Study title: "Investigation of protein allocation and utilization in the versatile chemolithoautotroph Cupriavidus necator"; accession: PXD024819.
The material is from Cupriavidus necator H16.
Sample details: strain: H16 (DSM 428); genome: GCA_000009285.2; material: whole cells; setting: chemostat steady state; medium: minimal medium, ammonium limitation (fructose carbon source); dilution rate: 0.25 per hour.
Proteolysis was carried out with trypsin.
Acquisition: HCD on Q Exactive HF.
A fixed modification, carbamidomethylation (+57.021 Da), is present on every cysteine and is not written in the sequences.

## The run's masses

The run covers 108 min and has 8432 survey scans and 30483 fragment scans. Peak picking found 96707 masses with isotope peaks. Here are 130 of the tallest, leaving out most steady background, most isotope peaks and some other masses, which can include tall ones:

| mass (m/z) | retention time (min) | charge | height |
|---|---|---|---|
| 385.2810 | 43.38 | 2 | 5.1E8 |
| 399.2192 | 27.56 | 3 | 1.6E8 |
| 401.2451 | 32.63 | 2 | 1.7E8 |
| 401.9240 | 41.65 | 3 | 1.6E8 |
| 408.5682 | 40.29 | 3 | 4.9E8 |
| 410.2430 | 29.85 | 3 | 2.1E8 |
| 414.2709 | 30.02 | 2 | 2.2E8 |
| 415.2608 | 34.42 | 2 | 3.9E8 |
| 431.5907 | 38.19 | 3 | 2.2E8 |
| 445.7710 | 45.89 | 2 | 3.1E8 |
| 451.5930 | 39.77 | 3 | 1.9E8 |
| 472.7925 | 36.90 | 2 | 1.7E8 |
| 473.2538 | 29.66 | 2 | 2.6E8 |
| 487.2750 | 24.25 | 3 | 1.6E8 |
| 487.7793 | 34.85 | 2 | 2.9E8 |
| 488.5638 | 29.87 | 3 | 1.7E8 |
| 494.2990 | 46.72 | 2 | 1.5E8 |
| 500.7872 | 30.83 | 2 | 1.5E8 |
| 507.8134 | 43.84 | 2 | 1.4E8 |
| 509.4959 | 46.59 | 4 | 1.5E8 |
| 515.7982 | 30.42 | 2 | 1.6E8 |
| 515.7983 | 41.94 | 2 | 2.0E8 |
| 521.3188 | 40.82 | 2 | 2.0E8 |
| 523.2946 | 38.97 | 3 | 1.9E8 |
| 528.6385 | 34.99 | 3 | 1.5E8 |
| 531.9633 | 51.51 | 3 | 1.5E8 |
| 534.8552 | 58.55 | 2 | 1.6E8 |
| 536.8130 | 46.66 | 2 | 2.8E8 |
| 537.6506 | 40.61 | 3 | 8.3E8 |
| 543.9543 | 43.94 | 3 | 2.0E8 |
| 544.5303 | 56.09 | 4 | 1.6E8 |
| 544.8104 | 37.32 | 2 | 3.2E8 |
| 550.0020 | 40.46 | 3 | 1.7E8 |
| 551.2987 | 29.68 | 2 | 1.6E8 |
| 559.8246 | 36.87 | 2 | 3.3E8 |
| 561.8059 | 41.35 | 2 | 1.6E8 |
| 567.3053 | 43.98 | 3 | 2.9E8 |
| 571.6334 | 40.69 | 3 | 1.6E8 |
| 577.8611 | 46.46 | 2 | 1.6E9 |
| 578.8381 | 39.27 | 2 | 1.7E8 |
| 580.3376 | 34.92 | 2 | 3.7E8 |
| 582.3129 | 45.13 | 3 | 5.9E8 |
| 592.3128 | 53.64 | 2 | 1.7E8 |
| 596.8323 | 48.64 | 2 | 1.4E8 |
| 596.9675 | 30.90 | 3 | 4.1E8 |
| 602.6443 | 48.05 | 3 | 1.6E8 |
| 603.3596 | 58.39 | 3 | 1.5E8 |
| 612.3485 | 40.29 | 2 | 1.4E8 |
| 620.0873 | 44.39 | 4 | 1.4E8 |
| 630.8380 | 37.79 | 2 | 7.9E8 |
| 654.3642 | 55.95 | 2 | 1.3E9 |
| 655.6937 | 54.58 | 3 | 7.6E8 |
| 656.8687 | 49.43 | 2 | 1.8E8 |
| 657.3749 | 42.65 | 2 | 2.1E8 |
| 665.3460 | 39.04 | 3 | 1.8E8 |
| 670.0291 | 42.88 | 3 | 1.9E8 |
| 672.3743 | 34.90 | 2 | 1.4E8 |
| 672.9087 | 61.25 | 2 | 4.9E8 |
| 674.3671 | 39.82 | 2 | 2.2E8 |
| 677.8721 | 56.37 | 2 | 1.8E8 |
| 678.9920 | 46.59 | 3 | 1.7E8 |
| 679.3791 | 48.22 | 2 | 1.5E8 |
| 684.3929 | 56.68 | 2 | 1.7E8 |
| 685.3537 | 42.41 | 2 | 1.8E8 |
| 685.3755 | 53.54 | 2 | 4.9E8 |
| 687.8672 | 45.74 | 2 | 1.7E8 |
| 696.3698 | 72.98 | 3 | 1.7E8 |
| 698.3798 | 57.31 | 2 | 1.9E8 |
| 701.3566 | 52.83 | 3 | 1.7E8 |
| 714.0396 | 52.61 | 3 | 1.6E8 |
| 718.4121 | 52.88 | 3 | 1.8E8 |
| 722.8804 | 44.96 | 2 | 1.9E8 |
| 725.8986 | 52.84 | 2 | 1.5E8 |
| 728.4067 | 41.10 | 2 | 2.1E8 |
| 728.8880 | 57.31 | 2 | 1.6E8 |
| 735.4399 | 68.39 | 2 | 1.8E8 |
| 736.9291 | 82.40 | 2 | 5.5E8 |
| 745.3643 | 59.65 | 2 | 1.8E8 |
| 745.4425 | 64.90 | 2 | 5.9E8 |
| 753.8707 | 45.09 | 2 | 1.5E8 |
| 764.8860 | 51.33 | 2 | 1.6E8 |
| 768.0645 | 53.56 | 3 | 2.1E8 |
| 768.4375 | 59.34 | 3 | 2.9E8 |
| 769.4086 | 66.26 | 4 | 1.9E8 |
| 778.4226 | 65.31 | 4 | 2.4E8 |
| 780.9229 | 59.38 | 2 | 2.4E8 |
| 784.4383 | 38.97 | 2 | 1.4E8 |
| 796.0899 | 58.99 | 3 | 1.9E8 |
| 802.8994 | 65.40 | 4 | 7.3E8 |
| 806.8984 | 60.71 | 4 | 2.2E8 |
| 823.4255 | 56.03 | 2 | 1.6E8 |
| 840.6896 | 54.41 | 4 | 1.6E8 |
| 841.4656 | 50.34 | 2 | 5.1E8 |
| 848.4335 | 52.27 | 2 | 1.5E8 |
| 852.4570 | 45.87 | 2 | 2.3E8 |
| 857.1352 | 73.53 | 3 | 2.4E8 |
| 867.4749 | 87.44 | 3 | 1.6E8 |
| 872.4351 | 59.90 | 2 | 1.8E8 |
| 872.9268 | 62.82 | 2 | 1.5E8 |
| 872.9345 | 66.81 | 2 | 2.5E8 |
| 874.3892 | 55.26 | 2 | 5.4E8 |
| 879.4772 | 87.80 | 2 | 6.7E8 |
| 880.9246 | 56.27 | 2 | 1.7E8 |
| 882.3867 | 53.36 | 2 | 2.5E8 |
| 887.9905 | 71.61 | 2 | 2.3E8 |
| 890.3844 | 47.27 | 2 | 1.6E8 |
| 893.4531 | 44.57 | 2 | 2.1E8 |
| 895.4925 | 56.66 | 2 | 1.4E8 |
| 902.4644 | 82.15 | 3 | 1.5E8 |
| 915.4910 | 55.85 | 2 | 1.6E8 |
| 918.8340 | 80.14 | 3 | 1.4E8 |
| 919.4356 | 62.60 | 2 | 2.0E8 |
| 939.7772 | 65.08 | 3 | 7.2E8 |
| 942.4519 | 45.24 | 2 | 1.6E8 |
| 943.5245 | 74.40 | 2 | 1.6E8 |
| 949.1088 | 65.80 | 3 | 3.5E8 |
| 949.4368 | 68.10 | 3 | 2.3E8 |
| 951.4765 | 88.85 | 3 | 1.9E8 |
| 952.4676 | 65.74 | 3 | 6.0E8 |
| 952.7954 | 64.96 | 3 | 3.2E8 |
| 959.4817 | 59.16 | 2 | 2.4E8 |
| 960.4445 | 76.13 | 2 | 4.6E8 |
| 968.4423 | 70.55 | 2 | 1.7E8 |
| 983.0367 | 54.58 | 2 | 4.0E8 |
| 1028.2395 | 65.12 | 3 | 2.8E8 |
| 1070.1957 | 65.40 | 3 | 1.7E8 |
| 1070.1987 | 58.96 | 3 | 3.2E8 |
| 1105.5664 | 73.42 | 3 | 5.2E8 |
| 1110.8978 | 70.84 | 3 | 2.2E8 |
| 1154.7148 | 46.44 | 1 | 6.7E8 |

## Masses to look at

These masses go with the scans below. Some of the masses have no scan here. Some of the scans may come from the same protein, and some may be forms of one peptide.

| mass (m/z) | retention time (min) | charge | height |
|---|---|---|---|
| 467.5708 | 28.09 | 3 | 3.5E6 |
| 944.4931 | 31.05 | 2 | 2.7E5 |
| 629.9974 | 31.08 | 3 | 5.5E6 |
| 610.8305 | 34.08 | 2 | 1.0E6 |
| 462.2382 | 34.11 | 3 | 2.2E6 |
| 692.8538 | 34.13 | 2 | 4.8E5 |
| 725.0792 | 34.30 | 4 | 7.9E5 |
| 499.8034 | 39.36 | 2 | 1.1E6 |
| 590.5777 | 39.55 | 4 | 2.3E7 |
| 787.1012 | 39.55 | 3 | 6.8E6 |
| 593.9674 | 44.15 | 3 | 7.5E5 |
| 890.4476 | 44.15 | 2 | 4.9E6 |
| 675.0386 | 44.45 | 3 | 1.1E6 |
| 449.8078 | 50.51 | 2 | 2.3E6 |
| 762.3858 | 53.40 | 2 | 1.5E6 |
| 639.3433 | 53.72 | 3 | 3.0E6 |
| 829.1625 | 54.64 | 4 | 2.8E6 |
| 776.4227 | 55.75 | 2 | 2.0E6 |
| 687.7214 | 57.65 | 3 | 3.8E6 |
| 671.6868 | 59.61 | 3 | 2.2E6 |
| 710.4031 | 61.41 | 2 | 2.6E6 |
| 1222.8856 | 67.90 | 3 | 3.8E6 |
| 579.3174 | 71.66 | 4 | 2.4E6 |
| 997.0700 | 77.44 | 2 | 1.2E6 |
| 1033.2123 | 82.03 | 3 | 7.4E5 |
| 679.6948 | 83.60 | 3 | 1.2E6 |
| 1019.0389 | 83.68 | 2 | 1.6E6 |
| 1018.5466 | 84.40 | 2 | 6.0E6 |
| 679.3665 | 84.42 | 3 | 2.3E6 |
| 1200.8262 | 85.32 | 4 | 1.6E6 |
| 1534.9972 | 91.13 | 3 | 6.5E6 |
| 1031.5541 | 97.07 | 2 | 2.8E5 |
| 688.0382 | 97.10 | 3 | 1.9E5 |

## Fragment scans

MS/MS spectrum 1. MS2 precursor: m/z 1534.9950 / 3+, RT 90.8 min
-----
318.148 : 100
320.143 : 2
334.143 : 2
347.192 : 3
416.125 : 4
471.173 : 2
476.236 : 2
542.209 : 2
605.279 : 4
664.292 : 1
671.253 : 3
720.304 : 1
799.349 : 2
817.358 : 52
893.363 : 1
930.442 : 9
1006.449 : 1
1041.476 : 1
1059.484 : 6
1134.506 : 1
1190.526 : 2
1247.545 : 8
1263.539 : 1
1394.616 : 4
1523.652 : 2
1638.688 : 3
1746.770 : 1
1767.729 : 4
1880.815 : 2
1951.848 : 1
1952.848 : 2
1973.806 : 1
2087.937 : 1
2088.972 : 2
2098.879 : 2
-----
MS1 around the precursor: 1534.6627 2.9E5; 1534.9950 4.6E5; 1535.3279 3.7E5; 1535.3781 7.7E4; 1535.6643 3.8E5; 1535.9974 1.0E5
Fragment annotation: -
Top hit: unidentified

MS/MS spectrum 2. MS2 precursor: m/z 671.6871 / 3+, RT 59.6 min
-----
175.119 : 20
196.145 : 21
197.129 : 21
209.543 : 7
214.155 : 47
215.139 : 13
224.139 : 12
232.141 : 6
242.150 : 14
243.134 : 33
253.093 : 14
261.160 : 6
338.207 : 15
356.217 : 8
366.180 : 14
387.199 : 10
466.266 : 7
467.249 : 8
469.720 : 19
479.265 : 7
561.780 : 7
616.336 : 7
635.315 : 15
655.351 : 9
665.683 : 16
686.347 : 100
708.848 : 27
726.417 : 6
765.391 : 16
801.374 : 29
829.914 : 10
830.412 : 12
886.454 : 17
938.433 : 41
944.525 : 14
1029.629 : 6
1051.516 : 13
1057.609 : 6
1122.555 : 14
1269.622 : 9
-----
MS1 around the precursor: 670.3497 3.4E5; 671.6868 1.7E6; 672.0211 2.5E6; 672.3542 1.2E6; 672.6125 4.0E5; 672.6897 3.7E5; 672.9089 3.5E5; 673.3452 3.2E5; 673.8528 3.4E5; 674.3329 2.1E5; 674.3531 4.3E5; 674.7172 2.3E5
Fragment annotation:
175.119,y1
387.199,y3
686.347,y6
801.374,y7
938.433,y8
469.720,y8^2
1051.516,y9
1122.555,y10
561.780,y10^2
1269.622,y11
635.315,y11^2
708.848,y12^2
765.391,y13^2
829.914,y14^2
886.454,y15^2
242.150,b2
224.139,b2-18
338.207,b3-17
466.266,b4-18
467.249,b4-17
726.417,b6-18
944.525,b8-18
1057.609,b9-18
655.351,b11-18^2
214.155,a2
665.683,precursor-18^3
215.139,int LE-28
243.134,int LE
253.093,int HD
261.160,int IF
356.217,int ILE
366.180,int FFA
479.265,int IFFA
830.412,y14^2 13C
Top hit: QILEIFFAIHDPTTPDR
Confidence: confident
Alternative assignments: none

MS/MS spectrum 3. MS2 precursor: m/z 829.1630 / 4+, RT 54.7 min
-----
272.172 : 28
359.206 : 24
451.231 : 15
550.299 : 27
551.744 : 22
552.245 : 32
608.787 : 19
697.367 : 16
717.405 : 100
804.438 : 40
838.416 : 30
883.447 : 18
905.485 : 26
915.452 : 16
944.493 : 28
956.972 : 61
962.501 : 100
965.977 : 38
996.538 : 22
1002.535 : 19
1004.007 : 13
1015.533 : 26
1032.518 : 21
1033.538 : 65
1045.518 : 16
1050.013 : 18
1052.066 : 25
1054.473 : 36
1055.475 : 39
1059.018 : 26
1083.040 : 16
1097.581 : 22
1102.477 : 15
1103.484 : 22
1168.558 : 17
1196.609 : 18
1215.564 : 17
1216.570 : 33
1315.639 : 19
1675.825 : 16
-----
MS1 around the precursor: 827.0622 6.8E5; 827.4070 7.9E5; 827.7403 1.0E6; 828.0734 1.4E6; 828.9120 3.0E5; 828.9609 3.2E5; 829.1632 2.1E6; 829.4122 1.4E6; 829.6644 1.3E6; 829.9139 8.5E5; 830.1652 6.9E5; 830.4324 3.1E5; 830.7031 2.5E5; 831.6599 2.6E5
Fragment annotation:
717.405,y6
359.206,y6^2
804.438,y7
905.485,y8
962.501,y9
1033.538,y10
1196.609,y11
451.231,b4
550.299,b5
697.367,b6
883.447,b7
996.538,b8
1097.581,b9
1675.825,b15
838.416,b15^2
915.452,b17^2
965.977,b18^2
1059.018,b19^2
944.493,y9-18
1015.533,y10-18
956.972,b18-18^2
1050.013,b19-18^2
Top hit: VVDHVFWLTPGHASEPGTWYAGTSPQGLFR at M+1
Confidence: confident
Alternative assignments: none

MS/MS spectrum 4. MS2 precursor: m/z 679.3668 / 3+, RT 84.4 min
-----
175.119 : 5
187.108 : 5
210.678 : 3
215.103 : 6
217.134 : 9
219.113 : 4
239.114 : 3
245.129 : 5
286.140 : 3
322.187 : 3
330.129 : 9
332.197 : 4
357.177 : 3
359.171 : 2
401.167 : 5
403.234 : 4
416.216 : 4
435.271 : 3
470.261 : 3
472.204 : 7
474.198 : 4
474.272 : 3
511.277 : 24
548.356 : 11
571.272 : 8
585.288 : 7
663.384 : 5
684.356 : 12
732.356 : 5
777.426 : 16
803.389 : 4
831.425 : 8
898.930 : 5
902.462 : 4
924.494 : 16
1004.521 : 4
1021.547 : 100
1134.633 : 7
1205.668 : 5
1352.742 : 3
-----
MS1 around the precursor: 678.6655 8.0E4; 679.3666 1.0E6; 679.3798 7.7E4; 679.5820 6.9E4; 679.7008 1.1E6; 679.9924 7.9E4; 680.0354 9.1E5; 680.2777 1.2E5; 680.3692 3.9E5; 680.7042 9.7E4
Fragment annotation:
175.119,y1
322.187,y2
435.271,y3
548.356,y4
663.384,y5
332.197,y5^2
777.426,y6
924.494,y7
1021.547,y8
511.277,y8^2
1134.633,y9
1205.668,y10
1352.742,y11
215.103,b2
330.129,b3
571.272,b6
684.356,b7
831.425,b8
902.462,b9
1004.521,y8-17
187.108,a2
217.134,int PF-28
219.113,int FA
245.129,int PF
286.140,int DVA
357.177,int DVAA
359.171,int PFN
401.167,int DDVA
403.234,int AALF
474.198,int PFND
Top hit: VDDVAALFALPFNDLLFR
Confidence: confident
Alternative assignments: none

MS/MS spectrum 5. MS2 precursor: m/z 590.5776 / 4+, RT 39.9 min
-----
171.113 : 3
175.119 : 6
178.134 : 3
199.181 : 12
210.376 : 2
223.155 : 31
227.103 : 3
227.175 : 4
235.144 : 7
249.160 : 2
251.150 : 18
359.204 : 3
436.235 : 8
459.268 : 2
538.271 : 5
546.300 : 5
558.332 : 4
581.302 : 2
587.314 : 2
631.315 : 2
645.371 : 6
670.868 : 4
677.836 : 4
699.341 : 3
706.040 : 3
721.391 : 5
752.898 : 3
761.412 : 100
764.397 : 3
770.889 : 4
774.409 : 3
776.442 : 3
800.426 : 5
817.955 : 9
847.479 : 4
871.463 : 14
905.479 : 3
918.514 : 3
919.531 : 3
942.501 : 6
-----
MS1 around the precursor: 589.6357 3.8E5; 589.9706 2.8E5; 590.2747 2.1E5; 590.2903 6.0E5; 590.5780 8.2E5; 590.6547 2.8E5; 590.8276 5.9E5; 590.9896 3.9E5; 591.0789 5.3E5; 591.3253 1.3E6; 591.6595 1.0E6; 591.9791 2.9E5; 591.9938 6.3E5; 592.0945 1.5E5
Fragment annotation:
175.119,y1
459.268,y4
546.300,y5
645.371,y6
774.409,y7
871.463,y8
436.235,y8^2
942.501,y9
227.175,b2
581.302,y11-17^2
199.181,a2
Top hit: LLQSGFTVHVVHVAPEVSGQVR
Confidence: fairly confident
Alternative assignments: none

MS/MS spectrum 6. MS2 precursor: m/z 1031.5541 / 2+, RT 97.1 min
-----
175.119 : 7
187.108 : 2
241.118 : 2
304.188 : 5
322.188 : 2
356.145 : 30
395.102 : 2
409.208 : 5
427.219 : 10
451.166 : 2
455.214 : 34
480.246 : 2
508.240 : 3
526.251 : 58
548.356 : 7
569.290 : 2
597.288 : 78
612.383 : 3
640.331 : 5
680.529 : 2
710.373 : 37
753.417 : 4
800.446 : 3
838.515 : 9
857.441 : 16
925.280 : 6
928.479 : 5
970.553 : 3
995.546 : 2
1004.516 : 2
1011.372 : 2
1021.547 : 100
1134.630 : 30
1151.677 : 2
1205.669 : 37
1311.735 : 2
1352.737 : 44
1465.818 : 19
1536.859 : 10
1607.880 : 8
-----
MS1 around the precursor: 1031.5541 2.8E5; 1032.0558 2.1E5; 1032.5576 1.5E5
Relative to scan 4, the neutral mass is about 26.02 Da heavier. Shared peaks include that scan's y1, y2, y4, y8, y9, y10 and y11. Moved by the same mass: scan 4's b2 to 241.118, b3 to 356.145, b6 to 597.288, b7 to 710.373, b8 to 857.441.
Fragment annotation:
175.119,y1
322.188,y2
548.356,y4
1021.547,y8
1134.630,y9
1205.669,y10
1352.737,y11
1465.818,y12
1536.859,y13
241.118,b2
356.145,b3
455.214,b4
526.251,b5
597.288,b6
710.373,b7
857.441,b8
928.479,b9
1004.516,y8-17
508.240,b5-18
427.219,a4
569.290,a6
Top hit: [Delta:H(2)C(2)]-VDDVAALFALPFNDLLFR
Confidence: fairly confident
Alternative assignments: none

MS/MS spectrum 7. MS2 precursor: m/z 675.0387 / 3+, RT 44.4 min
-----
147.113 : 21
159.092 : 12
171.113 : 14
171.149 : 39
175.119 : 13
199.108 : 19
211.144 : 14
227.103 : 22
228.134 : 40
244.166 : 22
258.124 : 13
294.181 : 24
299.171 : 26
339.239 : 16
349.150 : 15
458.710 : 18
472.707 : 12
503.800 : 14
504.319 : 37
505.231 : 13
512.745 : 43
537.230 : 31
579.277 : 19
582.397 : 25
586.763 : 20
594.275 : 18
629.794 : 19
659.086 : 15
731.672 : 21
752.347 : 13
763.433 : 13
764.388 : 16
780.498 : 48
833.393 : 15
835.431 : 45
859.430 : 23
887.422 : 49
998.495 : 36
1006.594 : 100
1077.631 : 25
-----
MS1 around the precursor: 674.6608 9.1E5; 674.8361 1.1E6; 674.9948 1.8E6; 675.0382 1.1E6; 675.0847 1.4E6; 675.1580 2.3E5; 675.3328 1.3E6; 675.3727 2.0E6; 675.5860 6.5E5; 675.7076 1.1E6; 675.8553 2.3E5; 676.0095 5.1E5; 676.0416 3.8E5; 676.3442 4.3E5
Fragment annotation:
147.113,y1
244.166,y2
582.397,y5
780.498,y7
1006.594,y9
503.800,y9^2
1077.631,y10
228.134,b3
299.171,b4
833.393,b8
339.239,int PLK
349.150,int YGQ
159.092,imm. W
Top hit: AGVAWYGQLAPEPTPLKPK
Confidence: confident
Alternative assignments: none

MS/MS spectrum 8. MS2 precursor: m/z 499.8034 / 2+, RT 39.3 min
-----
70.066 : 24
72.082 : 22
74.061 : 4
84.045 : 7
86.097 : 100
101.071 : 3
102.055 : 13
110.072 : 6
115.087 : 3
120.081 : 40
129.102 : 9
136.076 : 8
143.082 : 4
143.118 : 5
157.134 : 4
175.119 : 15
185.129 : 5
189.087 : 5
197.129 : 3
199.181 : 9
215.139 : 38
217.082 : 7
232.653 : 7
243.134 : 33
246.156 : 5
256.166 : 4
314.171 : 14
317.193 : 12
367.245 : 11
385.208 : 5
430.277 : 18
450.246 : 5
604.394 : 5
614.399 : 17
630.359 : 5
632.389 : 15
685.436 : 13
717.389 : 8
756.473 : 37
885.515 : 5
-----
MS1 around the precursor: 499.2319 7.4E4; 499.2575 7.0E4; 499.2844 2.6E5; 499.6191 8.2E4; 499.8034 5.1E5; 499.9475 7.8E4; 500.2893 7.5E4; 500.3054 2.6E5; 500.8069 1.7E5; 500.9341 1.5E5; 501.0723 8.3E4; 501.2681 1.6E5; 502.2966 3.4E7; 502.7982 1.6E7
Fragment annotation:
175.119,y1
246.156,y2
317.193,y3
430.277,y4
614.399,y6
685.436,y7
756.473,y8
885.515,y9
243.134,b2
314.171,b3
385.208,b4
215.139,a2
115.087,int AA-28
143.082,int AA
157.134,int AL-28
185.129,int AL
256.166,int AAL
84.045,imm. E-18
86.097,imm. L/I
102.055,imm. E
Top hit: LEAALALAAR
Confidence: confident
Alternative assignments: none

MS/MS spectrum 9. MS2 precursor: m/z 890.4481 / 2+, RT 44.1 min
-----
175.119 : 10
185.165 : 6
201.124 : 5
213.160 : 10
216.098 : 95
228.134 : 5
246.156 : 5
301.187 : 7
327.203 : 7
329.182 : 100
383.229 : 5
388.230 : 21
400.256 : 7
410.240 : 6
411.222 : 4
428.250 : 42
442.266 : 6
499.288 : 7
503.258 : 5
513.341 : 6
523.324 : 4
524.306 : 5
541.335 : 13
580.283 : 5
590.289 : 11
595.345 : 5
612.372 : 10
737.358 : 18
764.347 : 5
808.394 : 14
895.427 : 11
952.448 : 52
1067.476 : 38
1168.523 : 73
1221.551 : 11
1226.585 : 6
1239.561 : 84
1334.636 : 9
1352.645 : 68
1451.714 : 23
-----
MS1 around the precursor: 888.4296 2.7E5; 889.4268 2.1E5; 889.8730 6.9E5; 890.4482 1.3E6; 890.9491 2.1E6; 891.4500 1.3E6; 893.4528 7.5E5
Fragment annotation:
175.119,y1
246.156,y2
388.230,y4
503.258,y5
590.289,y6
737.358,y7
808.394,y8
895.427,y9
952.448,y10
1067.476,y11
1168.523,y12
1239.561,y13
1352.645,y14
1451.714,y15
216.098,b2
329.182,b3
428.250,b4
541.335,b5
612.372,b6
1221.551,y13-18
1334.636,y14-18
410.240,b4-18
411.222,b4-17
523.324,b5-18
524.306,b5-17
595.345,b6-17
301.187,a3
400.256,a4
513.341,a5
185.165,int IV-28
213.160,int IV
228.134,int NI
327.203,int NIV
Top hit: TNIVLATDGSAFSDAAAR
Confidence: confident
Alternative assignments: none

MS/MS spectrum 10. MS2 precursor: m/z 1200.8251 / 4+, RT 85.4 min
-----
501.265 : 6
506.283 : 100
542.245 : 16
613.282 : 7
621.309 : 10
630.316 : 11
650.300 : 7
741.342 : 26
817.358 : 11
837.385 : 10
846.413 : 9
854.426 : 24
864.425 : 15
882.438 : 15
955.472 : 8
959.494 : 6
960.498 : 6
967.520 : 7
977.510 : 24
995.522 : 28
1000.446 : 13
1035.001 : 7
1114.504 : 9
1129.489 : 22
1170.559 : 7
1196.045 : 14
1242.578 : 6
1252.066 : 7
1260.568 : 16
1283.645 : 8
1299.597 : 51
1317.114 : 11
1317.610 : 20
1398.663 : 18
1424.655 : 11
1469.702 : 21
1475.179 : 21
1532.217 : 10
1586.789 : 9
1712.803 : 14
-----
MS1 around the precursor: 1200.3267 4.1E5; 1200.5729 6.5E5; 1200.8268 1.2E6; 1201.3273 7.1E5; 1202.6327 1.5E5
Fragment annotation: -
Top hit: no reliable match

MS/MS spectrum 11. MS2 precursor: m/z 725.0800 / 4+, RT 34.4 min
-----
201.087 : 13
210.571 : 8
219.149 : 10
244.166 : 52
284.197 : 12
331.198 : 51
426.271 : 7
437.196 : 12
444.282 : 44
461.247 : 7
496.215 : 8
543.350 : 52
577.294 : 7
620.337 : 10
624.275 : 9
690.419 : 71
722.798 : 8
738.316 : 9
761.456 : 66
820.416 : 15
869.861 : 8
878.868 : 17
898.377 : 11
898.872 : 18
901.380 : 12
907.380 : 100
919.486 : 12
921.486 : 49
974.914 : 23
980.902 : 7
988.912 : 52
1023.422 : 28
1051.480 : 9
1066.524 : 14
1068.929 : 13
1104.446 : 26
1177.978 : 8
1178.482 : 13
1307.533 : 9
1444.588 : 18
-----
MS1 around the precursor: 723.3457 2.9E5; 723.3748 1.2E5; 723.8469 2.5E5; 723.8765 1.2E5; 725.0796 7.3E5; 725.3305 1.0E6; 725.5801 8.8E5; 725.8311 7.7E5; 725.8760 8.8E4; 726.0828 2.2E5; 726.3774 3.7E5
Fragment annotation:
244.166,y2
331.198,y3
444.282,y4
543.350,y5
690.419,y6
761.456,y7
921.486,y8
461.247,y8^2
201.087,b2
496.215,b5
624.275,b6
738.316,b7
901.380,b8
1307.533,b11
1444.588,b12
722.798,b12^2
878.868,b15^2
907.380,b16^2
988.912,b17^2
1068.929,b18^2
1104.446,b19^2
1177.978,b20^2
426.271,y4-18
869.861,b15-18^2
898.377,b16-18^2
898.872,b16-17^2
1178.482,b20^2 13C
Top hit: AEASHQNYYQDHPSQGYCAFVISPK
Confidence: confident
Alternative assignments: none

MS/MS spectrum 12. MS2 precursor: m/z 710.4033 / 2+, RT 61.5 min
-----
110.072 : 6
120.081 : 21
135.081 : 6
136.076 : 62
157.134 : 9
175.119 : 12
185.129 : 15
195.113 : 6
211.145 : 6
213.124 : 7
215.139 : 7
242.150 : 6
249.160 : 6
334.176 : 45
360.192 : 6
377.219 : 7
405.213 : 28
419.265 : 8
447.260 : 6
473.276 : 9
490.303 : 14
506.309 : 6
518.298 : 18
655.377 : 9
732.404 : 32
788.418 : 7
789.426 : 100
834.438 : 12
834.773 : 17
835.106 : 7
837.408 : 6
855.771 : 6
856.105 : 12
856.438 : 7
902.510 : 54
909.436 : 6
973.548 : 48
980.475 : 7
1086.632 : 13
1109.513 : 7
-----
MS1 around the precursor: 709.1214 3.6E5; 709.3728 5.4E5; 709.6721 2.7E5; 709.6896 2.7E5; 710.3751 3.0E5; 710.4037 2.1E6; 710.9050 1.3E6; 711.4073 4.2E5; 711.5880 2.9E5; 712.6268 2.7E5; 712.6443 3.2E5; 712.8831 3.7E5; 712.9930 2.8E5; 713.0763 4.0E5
Fragment annotation:
175.119,y1
506.309,y4
732.404,y6
789.426,y7
902.510,y8
973.548,y9
1086.632,y10
334.176,b3
447.260,b4
518.298,b5
419.265,a4
490.303,a5
157.134,int LA-28
185.129,int LA
242.150,int AIG
405.213,int GYLA
120.081,imm. F
136.076,imm. Y
Top hit: LGYLAIGPELFAR
Confidence: confident
Alternative assignments: none

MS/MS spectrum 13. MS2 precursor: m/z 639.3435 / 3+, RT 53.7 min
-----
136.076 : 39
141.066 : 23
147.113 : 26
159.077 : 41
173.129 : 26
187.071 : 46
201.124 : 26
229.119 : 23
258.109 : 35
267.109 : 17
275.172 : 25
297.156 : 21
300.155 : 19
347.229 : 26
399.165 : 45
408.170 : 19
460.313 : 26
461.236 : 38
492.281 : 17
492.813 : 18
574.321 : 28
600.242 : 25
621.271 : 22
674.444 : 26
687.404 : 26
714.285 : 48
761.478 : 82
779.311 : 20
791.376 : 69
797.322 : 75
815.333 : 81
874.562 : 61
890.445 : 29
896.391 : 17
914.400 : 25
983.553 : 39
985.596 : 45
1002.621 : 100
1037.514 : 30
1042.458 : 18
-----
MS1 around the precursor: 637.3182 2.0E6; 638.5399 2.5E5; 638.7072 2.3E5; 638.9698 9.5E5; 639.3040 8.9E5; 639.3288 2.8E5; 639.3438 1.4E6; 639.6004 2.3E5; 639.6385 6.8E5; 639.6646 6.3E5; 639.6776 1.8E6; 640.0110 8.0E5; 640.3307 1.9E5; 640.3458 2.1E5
Fragment annotation:
147.113,y1
347.229,y3
460.313,y4
674.444,y6
761.478,y7
874.562,y8
1002.621,y9
267.109,b2
600.242,b5
714.285,b6
815.333,b7
408.170,b7^2
914.400,b8
1042.458,b9
985.596,y9-17
492.813,y9-18^2
797.322,b7-18
399.165,b7-18^2
896.391,b8-18
159.077,int DA-28
173.129,int TV-28
187.071,int DA
201.124,int TV
Top hit: EHFDANTVQLSTLLSIK
Confidence: confident
Alternative assignments: none

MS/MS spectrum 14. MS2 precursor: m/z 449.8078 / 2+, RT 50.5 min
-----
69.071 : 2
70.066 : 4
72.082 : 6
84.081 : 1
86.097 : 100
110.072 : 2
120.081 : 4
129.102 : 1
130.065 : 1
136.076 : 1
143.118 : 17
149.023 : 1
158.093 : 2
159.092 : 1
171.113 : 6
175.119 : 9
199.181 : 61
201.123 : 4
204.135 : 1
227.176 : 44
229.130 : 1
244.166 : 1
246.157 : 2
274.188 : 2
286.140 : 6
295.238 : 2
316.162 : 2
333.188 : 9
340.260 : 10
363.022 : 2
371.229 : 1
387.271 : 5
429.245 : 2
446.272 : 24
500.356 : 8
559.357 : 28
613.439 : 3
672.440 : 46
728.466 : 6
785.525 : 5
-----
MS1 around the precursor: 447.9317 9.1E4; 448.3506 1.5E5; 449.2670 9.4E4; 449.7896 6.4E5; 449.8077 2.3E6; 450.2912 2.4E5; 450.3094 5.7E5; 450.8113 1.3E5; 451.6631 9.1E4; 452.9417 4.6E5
Fragment annotation:
175.119,y1
246.157,y2
333.188,y3
446.272,y4
559.357,y5
672.440,y6
785.525,y7
227.176,b2
340.260,b3
158.093,y1-17
229.130,y2-17
316.162,y3-17
429.245,y4-17
199.181,a2
201.123,int LS
86.097,imm. L/I
Top hit: ILLLLSAR
Confidence: confident
Alternative assignments: none

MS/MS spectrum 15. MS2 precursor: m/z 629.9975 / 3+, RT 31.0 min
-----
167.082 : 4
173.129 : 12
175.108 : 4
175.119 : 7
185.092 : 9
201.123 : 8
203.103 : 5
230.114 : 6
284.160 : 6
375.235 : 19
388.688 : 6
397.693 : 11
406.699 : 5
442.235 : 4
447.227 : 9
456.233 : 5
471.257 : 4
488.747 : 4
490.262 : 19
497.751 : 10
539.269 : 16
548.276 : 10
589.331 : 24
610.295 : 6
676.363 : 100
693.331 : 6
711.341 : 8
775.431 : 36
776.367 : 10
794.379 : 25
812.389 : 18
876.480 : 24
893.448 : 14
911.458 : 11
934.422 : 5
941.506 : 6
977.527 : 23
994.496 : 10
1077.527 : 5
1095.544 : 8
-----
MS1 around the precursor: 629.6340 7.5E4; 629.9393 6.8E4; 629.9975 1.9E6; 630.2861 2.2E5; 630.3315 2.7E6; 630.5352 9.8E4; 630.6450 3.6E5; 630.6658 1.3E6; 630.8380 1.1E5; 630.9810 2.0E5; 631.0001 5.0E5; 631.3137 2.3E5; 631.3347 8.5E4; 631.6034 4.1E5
Fragment annotation:
175.119,y1
375.235,y3
490.262,y4
589.331,y5
676.363,y6
775.431,y7
876.480,y8
977.527,y9
230.114,b2
610.295,b6
711.341,b7
812.389,b8
406.699,b8^2
911.458,b9
456.233,b9^2
693.331,b7-18
794.379,b8-18
397.693,b8-18^2
893.448,b9-18
447.227,b9-18^2
994.496,b10-18
497.751,b10-18^2
1095.544,b11-18
548.276,b11-18^2
173.129,int TV-28
175.108,int TT-28
185.092,int TT-18
201.123,int TV
203.103,int TT
Top hit: TQAHTATTVTTVSVDSLR
Confidence: confident
Alternative assignments: none

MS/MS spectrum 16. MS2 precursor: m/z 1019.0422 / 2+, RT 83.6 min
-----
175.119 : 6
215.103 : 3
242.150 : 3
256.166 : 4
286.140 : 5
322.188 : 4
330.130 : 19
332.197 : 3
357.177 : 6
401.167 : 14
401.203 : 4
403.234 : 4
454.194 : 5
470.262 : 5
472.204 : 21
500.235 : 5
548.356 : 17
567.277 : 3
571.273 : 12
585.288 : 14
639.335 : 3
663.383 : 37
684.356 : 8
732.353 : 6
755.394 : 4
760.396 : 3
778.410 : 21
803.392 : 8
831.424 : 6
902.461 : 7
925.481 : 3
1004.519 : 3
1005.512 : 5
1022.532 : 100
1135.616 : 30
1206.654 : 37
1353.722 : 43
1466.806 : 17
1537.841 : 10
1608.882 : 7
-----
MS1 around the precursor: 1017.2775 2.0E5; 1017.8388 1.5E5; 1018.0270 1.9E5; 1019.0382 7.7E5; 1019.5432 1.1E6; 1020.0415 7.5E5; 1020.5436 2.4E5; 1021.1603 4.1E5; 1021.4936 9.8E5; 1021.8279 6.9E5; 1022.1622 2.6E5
Against scan 4, the neutral mass is about 0.99 Da heavier. Shared peaks include that scan's b6, b7, b8, b9, y1, y2, y4 and y5. Moved by the same mass: that scan's y6 to 778.410, y7 to 925.481, y8 to 1022.532, y9 to 1135.616, y10 to 1206.654.
Fragment annotation:
175.119,y1
322.188,y2
548.356,y4
663.383,y5
778.410,y6
925.481,y7
1022.532,y8
1135.616,y9
1206.654,y10
1353.722,y11
1466.806,y12
1537.841,y13
1608.882,y14
215.103,b2
330.130,b3
500.235,b5
571.273,b6
684.356,b7
831.424,b8
902.461,b9
760.396,y6-18
1004.519,y8-18
1005.512,y8-17
242.150,int VAA
256.166,int AAL
286.140,int DVA
332.197,int ALF
357.177,int DVAA
401.167,int DDVA
403.234,int AALF
Top hit: VDDVAALFALPFN[Deamidated]DLLFR
Confidence: confident
Alternative assignments: none

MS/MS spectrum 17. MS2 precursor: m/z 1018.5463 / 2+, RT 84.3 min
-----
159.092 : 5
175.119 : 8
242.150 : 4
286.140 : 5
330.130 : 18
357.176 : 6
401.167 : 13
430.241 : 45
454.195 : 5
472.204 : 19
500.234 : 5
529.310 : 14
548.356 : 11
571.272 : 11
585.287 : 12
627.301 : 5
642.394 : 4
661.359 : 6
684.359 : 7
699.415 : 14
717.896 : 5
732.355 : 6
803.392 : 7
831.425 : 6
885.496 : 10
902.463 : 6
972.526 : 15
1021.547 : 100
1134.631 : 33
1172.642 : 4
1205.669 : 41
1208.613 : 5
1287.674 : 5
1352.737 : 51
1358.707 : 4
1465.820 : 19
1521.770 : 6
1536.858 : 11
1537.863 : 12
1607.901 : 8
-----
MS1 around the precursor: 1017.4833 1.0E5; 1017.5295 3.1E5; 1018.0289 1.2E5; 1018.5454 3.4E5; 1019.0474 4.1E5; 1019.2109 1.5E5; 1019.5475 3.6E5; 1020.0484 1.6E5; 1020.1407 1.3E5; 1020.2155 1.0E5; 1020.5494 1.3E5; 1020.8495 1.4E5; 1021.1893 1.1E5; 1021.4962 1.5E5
The same neutral mass as scan 4, at another charge and at about the same time. The peaks in common include scan 4's b8, b9, y1, y4, y8, y9, y10 and y11.
Fragment annotation:
175.119,y1
548.356,y4
1021.547,y8
1134.631,y9
1205.669,y10
1352.737,y11
1465.820,y12
1536.858,y13
1607.901,y14
330.130,b3
500.234,b5
571.272,b6
684.359,b7
831.425,b8
902.463,b9
242.150,int VAA
286.140,int DVA
357.176,int DVAA
401.167,int DDVA
1537.863,y13 13C
Top hit: VDDVAALFALPFNDLLFR
Confidence: confident
Alternative assignments: none

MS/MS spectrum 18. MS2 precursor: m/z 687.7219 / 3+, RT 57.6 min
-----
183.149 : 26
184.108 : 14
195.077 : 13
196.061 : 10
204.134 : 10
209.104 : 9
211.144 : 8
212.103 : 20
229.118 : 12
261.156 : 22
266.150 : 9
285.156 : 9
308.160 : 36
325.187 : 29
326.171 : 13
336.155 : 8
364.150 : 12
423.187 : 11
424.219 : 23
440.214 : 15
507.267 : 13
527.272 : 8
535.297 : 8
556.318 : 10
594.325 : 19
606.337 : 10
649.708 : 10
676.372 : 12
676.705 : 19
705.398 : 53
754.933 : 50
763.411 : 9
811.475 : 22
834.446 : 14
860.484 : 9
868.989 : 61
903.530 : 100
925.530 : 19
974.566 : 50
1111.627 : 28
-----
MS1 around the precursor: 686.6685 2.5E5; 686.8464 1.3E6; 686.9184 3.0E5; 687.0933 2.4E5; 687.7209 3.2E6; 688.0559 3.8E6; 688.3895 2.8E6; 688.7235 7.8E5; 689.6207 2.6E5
Fragment annotation:
204.134,y2
261.156,y3
424.219,y4
594.325,y6
903.530,y9
974.566,y10
1111.627,y11
556.318,y11^2
705.398,y14^2
754.933,y15^2
811.475,y16^2
868.989,y17^2
925.530,y18^2
649.708,y19^3
212.103,b2
325.187,b3
440.214,b4
860.484,y17-17^2
195.077,b2-17
308.160,b3-17
423.187,b4-17
184.108,a2
183.149,int PI-28
209.104,int HA
211.144,int PI
229.118,int ID
285.156,int VGQ
326.171,int PID
Top hit: NPIDLVGQLHAPVLGLYGGK
Confidence: confident
Alternative assignments: none

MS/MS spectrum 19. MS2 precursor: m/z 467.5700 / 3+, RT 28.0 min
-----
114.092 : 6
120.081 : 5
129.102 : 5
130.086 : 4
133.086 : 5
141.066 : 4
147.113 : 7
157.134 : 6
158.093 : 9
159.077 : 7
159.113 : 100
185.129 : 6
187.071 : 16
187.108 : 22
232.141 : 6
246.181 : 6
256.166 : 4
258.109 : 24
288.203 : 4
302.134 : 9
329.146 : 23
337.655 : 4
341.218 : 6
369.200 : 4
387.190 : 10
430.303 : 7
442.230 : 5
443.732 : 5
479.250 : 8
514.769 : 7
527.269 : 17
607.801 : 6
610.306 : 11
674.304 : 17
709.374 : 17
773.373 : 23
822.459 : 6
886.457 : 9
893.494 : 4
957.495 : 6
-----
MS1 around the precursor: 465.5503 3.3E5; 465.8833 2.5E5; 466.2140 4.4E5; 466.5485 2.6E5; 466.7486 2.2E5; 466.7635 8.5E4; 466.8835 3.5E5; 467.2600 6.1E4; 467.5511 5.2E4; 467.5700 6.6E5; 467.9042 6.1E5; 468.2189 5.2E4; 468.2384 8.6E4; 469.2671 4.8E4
Fragment annotation:
232.141,y2
369.200,y3
527.269,y5
674.304,y6
337.655,y6^2
773.373,y7
387.190,y7^2
886.457,y8
443.732,y8^2
957.495,y9
479.250,y9^2
514.769,y10^2
607.801,y12^2
187.108,b2
302.134,b3
158.093,y1-17
610.306,y6-64
329.146,y6-17^2
709.374,y7-64
822.459,y8-64
893.494,y9-64
159.113,a2
141.066,int GT-18
157.134,int AI-28
159.077,int GT
185.129,int AI
187.071,int DA
256.166,int AAI
258.109,int DAA
Top hit: SVDAAAIVM[Oxidation]GTHGR
Confidence: confident
Alternative assignments: none

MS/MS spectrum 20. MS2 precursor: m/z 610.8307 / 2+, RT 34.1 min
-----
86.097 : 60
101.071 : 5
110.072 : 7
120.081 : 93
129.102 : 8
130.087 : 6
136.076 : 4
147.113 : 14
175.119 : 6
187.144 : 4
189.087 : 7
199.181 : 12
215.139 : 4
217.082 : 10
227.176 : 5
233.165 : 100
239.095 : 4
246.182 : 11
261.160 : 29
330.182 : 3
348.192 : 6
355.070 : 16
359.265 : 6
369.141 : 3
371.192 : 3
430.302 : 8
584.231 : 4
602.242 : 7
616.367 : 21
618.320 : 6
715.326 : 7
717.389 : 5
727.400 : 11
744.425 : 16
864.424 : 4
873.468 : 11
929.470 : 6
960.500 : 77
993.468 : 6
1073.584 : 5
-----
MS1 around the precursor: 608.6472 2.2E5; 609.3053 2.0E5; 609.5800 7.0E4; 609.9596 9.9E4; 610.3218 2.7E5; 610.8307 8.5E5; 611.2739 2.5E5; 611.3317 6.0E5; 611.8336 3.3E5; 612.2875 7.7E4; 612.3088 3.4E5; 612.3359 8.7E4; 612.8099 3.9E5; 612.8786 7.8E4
Fragment annotation:
147.113,y1
246.182,y2
359.265,y3
430.302,y4
616.367,y6
744.425,y7
873.468,y8
960.500,y9
1073.584,y10
261.160,b2
348.192,b3
129.102,y1-18
130.087,y1-17
727.400,y7-17
330.182,b3-18
233.165,a2
189.087,int SE-28
217.082,int SE
371.192,int GEAI
86.097,imm. L/I
101.071,imm. Q
120.081,imm. F
Top hit: FLSEQGEAIVK
Confidence: confident
Alternative assignments: none

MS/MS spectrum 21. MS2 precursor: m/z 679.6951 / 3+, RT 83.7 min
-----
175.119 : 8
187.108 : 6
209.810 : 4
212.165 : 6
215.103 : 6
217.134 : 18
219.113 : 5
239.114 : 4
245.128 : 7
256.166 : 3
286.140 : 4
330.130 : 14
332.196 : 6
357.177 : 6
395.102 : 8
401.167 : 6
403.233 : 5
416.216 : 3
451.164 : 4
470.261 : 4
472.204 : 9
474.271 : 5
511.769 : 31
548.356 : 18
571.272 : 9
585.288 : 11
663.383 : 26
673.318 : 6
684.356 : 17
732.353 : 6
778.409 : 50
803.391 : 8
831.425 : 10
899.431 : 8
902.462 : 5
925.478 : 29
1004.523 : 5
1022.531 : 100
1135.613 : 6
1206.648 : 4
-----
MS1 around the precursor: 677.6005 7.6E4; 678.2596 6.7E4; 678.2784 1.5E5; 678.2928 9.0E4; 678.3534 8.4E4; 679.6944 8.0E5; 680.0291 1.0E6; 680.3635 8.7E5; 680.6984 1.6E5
Same neutral mass as scan 16, at another charge and at about the same time. The peaks in common include scan 16's y1, y4, y5, y6, y7, y8, y9 and y10.
Fragment annotation:
175.119,y1
548.356,y4
663.383,y5
332.196,y5^2
778.409,y6
925.478,y7
1022.531,y8
511.769,y8^2
1135.613,y9
1206.648,y10
215.103,b2
330.130,b3
571.272,b6
684.356,b7
831.425,b8
902.462,b9
1004.523,y8-18
187.108,a2
217.134,int PF-28
219.113,int FA
245.128,int PF
256.166,int AAL
286.140,int DVA
357.177,int DVAA
401.167,int DDVA
403.233,int AALF
Top hit: VDDVAALFALPFN[Deamidated]DLLFR
Confidence: confident
Alternative assignments: none

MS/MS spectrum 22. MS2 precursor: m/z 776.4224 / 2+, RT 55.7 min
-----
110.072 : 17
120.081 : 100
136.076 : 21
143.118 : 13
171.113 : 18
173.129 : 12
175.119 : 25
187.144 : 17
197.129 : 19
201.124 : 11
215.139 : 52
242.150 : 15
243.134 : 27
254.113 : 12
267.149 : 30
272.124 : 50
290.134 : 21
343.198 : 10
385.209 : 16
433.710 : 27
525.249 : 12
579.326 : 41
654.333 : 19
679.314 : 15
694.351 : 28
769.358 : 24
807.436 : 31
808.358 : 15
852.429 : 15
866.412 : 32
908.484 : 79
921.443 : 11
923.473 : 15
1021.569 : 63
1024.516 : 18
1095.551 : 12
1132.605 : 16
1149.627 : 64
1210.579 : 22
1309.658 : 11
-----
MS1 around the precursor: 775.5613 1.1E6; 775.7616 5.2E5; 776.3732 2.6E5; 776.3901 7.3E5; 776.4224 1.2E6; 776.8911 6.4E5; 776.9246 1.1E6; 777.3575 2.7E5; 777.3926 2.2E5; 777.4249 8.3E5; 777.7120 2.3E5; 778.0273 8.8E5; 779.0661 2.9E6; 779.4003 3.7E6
Fragment annotation:
175.119,y1
579.326,y5
694.351,y6
807.436,y7
908.484,y8
1021.569,y9
1149.627,y10
290.134,b3
1132.605,y10-17
272.124,b3-18
385.209,b4-18
187.144,int TI-28
197.129,int TI-18
215.139,int TI
242.150,int IQ
343.198,int TIQ
120.081,imm. F
Top hit: TSTIQLTLDGSFLR
Confidence: confident
Alternative assignments: none

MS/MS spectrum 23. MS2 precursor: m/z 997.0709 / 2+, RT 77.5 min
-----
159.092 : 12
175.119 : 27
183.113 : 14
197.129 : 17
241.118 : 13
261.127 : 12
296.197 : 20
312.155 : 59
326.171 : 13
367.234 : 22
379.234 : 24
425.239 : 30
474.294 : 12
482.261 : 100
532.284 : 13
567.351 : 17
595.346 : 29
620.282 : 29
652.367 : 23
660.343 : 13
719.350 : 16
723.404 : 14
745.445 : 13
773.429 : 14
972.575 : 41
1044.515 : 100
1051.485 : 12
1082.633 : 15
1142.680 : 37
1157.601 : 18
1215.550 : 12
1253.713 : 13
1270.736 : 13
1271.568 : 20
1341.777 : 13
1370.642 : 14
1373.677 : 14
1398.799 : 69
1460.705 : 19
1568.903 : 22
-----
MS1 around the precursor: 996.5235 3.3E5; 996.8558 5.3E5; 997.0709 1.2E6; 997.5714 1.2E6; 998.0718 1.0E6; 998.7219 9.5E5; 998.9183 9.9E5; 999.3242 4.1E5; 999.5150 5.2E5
Fragment annotation:
175.119,y1
1142.680,y11
1270.736,y13
1341.777,y14
1568.903,y16
312.155,b3
425.239,b4
652.367,b6
723.404,b7
1253.713,y13-17
Top hit: [Delta:H(2)C(2)]-DAVLARAAGIRAGTAEAVVR
Confidence: tentative
Alternative assignments: none

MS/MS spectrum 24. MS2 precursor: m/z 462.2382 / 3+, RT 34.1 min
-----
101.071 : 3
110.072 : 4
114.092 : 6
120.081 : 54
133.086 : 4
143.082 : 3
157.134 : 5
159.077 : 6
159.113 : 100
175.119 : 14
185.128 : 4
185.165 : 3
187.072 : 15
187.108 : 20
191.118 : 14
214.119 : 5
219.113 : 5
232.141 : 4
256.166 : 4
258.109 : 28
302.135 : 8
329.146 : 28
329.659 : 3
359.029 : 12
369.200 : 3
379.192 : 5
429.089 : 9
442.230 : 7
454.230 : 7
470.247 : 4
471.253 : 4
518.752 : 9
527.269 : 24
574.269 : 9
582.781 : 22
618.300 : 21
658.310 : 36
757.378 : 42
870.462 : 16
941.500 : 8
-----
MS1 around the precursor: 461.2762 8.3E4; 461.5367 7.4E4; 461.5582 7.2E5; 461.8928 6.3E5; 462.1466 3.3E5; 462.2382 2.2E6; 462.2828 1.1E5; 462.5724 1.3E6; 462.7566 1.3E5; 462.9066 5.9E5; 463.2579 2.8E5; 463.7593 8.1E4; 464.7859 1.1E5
Compared with scan 19, the neutral mass is about 16.00 Da lighter. Recurring here: scan 19's b2, b3, y2, y3 and y5. Shifted by that mass, divided by the ion's charge: scan 19's y6 to 658.310, y6^2 to 329.659, y7 to 757.378, y7^2 to 379.192, y8 to 870.462.
Fragment annotation:
175.119,y1
232.141,y2
369.200,y3
470.247,y4
527.269,y5
658.310,y6
329.659,y6^2
757.378,y7
379.192,y7^2
870.462,y8
941.500,y9
471.253,y9^2
187.108,b2
302.135,b3
159.113,a2
143.082,int AA
157.134,int AI-28
159.077,int GT
185.128,int AI
187.072,int DA
214.119,int AAA
256.166,int AAI
258.109,int DAA
329.146,int DAAA
110.072,imm. H
Top hit: SVDAAAIVMGTHGR
Confidence: confident
Alternative assignments: none

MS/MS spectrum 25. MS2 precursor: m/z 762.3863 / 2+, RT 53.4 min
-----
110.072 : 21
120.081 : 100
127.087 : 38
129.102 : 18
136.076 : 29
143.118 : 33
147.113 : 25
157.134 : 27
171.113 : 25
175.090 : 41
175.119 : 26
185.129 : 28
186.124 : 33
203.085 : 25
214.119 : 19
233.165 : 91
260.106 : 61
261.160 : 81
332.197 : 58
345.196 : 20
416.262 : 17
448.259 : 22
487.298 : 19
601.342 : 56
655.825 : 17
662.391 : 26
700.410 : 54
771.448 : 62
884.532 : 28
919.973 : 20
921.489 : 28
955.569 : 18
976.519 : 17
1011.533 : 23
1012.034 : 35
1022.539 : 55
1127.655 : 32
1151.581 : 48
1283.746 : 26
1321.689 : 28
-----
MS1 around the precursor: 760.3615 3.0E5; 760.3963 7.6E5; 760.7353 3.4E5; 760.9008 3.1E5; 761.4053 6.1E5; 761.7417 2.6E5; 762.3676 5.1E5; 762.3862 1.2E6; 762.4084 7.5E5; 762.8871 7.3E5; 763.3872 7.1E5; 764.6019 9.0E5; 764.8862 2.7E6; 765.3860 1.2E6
Fragment annotation:
147.113,y1
448.259,y4
662.391,y6
921.489,y8
1022.539,y9
1151.581,y10
1321.689,y12
203.085,b2
260.106,b3
129.102,y1-18
175.090,a2
Top hit: AMGLETCVTLGMLK
Confidence: confident
Alternative assignments: none

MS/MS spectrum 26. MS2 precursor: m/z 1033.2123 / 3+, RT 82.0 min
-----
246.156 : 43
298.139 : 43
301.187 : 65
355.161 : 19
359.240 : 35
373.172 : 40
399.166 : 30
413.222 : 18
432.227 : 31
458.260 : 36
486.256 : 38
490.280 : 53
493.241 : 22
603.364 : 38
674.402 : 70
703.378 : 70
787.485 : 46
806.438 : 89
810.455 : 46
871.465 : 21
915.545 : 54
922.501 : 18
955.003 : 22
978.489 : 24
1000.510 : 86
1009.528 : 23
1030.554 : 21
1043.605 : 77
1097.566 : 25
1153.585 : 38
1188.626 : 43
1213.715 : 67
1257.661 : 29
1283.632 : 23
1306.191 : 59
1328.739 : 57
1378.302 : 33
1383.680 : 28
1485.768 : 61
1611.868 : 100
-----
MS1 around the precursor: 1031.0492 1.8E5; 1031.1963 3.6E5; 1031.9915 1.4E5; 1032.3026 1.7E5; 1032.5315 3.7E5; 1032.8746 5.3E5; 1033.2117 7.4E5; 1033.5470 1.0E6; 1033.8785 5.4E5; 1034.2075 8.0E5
Fragment annotation:
246.156,y2
359.240,y3
490.280,y4
603.364,y5
674.402,y6
787.485,y7
915.545,y8
1043.605,y9
1213.715,y11
1328.739,y12
1611.868,y14
806.438,y14^2
955.003,y17^2
1257.661,y24^2
1306.191,y25^2
373.172,b4
486.256,b5
978.489,b11
1188.626,b13
1485.768,b16
355.161,b4-18
458.260,a5
298.139,int PAE
399.166,int PWD
493.241,int PPPGGS
Top hit: GLSDLPPPGGSPLPAEPWDGLQQLALMIAR at M+1
Confidence: confident
Alternative assignments: none

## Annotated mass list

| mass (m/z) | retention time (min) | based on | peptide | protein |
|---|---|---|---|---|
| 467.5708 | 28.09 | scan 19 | SVDAAAIVM[Oxidation]GTHGR | Universal stress protein, UspA family (Q0KE88) |
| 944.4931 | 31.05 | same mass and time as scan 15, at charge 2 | TQAHTATTVTTVSVDSLR | bioB |
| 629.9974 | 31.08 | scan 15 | TQAHTATTVTTVSVDSLR | bioB |
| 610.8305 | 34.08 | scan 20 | FLSEQGEAIVK | Uncharacterized protein (A0AAE6DEG9) |
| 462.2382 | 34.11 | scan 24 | SVDAAAIVMGTHGR | Universal stress protein, UspA family (Q0KE88) |
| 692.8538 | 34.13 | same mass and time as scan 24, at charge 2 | SVDAAAIVMGTHGR | Universal stress protein, UspA family (Q0KE88) |
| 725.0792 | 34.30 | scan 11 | AEASHQNYYQDHPSQGYCAFVISPK | msrA |
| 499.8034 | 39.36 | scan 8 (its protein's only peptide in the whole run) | LEAALALAAR | holA (rests on one peptide) |
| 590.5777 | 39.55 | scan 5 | LLQSGFTVHVVHVAPEVSGQVR | Universal stress protein, UspA family (Q0KE88) |
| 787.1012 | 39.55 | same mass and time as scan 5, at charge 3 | LLQSGFTVHVVHVAPEVSGQVR | Universal stress protein, UspA family (Q0KE88) |
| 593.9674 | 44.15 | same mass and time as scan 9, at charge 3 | TNIVLATDGSAFSDAAAR | Universal stress protein, UspA family (Q0KE88) |
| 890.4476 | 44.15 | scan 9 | TNIVLATDGSAFSDAAAR | Universal stress protein, UspA family (Q0KE88) |
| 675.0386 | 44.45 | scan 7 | AGVAWYGQLAPEPTPLKPK | Dienelactone hydrolase family protein (Q0K853) |
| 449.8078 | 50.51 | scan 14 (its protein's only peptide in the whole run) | ILLLLSAR | fliL (rests on one peptide) |
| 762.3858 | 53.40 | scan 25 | AMGLETCVTLGMLK | bioB |
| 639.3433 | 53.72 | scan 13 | EHFDANTVQLSTLLSIK | bioB |
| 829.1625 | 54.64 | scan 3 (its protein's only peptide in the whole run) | VVDHVFWLTPGHASEPGTWYAGTSPQGLFR at M+1 | Glycosyl hydrolase (Q0JYZ2) (rests on one peptide) |
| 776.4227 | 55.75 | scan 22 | TSTIQLTLDGSFLR | Uncharacterized protein (A0AAE6DEG9) |
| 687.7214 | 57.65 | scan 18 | NPIDLVGQLHAPVLGLYGGK | Dienelactone hydrolase family protein (Q0K853) |
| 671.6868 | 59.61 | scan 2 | QILEIFFAIHDPTTPDR | msrA |
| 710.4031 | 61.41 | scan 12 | LGYLAIGPELFAR | Dienelactone hydrolase family protein (Q0K853) |
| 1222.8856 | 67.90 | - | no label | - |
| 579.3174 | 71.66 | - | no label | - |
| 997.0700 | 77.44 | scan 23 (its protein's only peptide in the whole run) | [Delta:H(2)C(2)]-DAVLARAAGIRAGTAEAVVR (only a guess) | TolC family protein (A0A367PK75), if the peptide is right (rests on one peptide) |
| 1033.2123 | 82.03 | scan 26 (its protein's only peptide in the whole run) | GLSDLPPPGGSPLPAEPWDGLQQLALMIAR at M+1 | holA (rests on one peptide) |
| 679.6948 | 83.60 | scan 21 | VDDVAALFALPFN[Deamidated]DLLFR | bioB |
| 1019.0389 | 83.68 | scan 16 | VDDVAALFALPFN[Deamidated]DLLFR | bioB |
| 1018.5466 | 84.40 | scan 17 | VDDVAALFALPFNDLLFR | bioB |
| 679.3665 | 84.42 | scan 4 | VDDVAALFALPFNDLLFR | bioB |
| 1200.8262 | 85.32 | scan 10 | no label | - |
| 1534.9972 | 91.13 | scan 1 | no label | - |
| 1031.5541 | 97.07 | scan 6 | [Delta:H(2)C(2)]-VDDVAALFALPFNDLLFR | bioB |
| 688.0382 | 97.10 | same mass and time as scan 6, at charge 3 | [Delta:H(2)C(2)]-VDDVAALFALPFNDLLFR | bioB |

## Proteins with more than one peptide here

- Scans 2 and 11: 2 peptides of Peptide methionine sulfoxide reductase MsrA (msrA, Q0K7Y7). These scans cover residues 72-88 and 142-166 of its 180 residues.
- Scans 4, 6, 13, 15, 16, 17, 21 and 25: 4 peptides of Biotin synthase (bioB, Q0KF86). These scans cover residues 2-19, 35-52, 59-75 and 148-161 of its 343 residues.
- Scans 5, 9, 19 and 24: 3 peptides of Universal stress protein, UspA family (H16_A0533, Q0KE88). These scans cover residues 17-34, 41-62 and 115-128 of its 161 residues.
- Scans 7, 12 and 18: 3 peptides of Dienelactone hydrolase family protein (H16_A2739, Q0K853). These scans cover residues 102-114 and 185-223 of its 292 residues.
- Scans 8 and 26: 2 peptides of DNA polymerase III subunit delta (holA, Q0K709). These scans cover residues 307-316 and 323-352 of its 352 residues.
- Scans 20 and 22: 2 peptides of Uncharacterized protein (E6A55_00065, A0AAE6DEG9). These scans cover residues 2-15 and 78-88 of its 293 residues.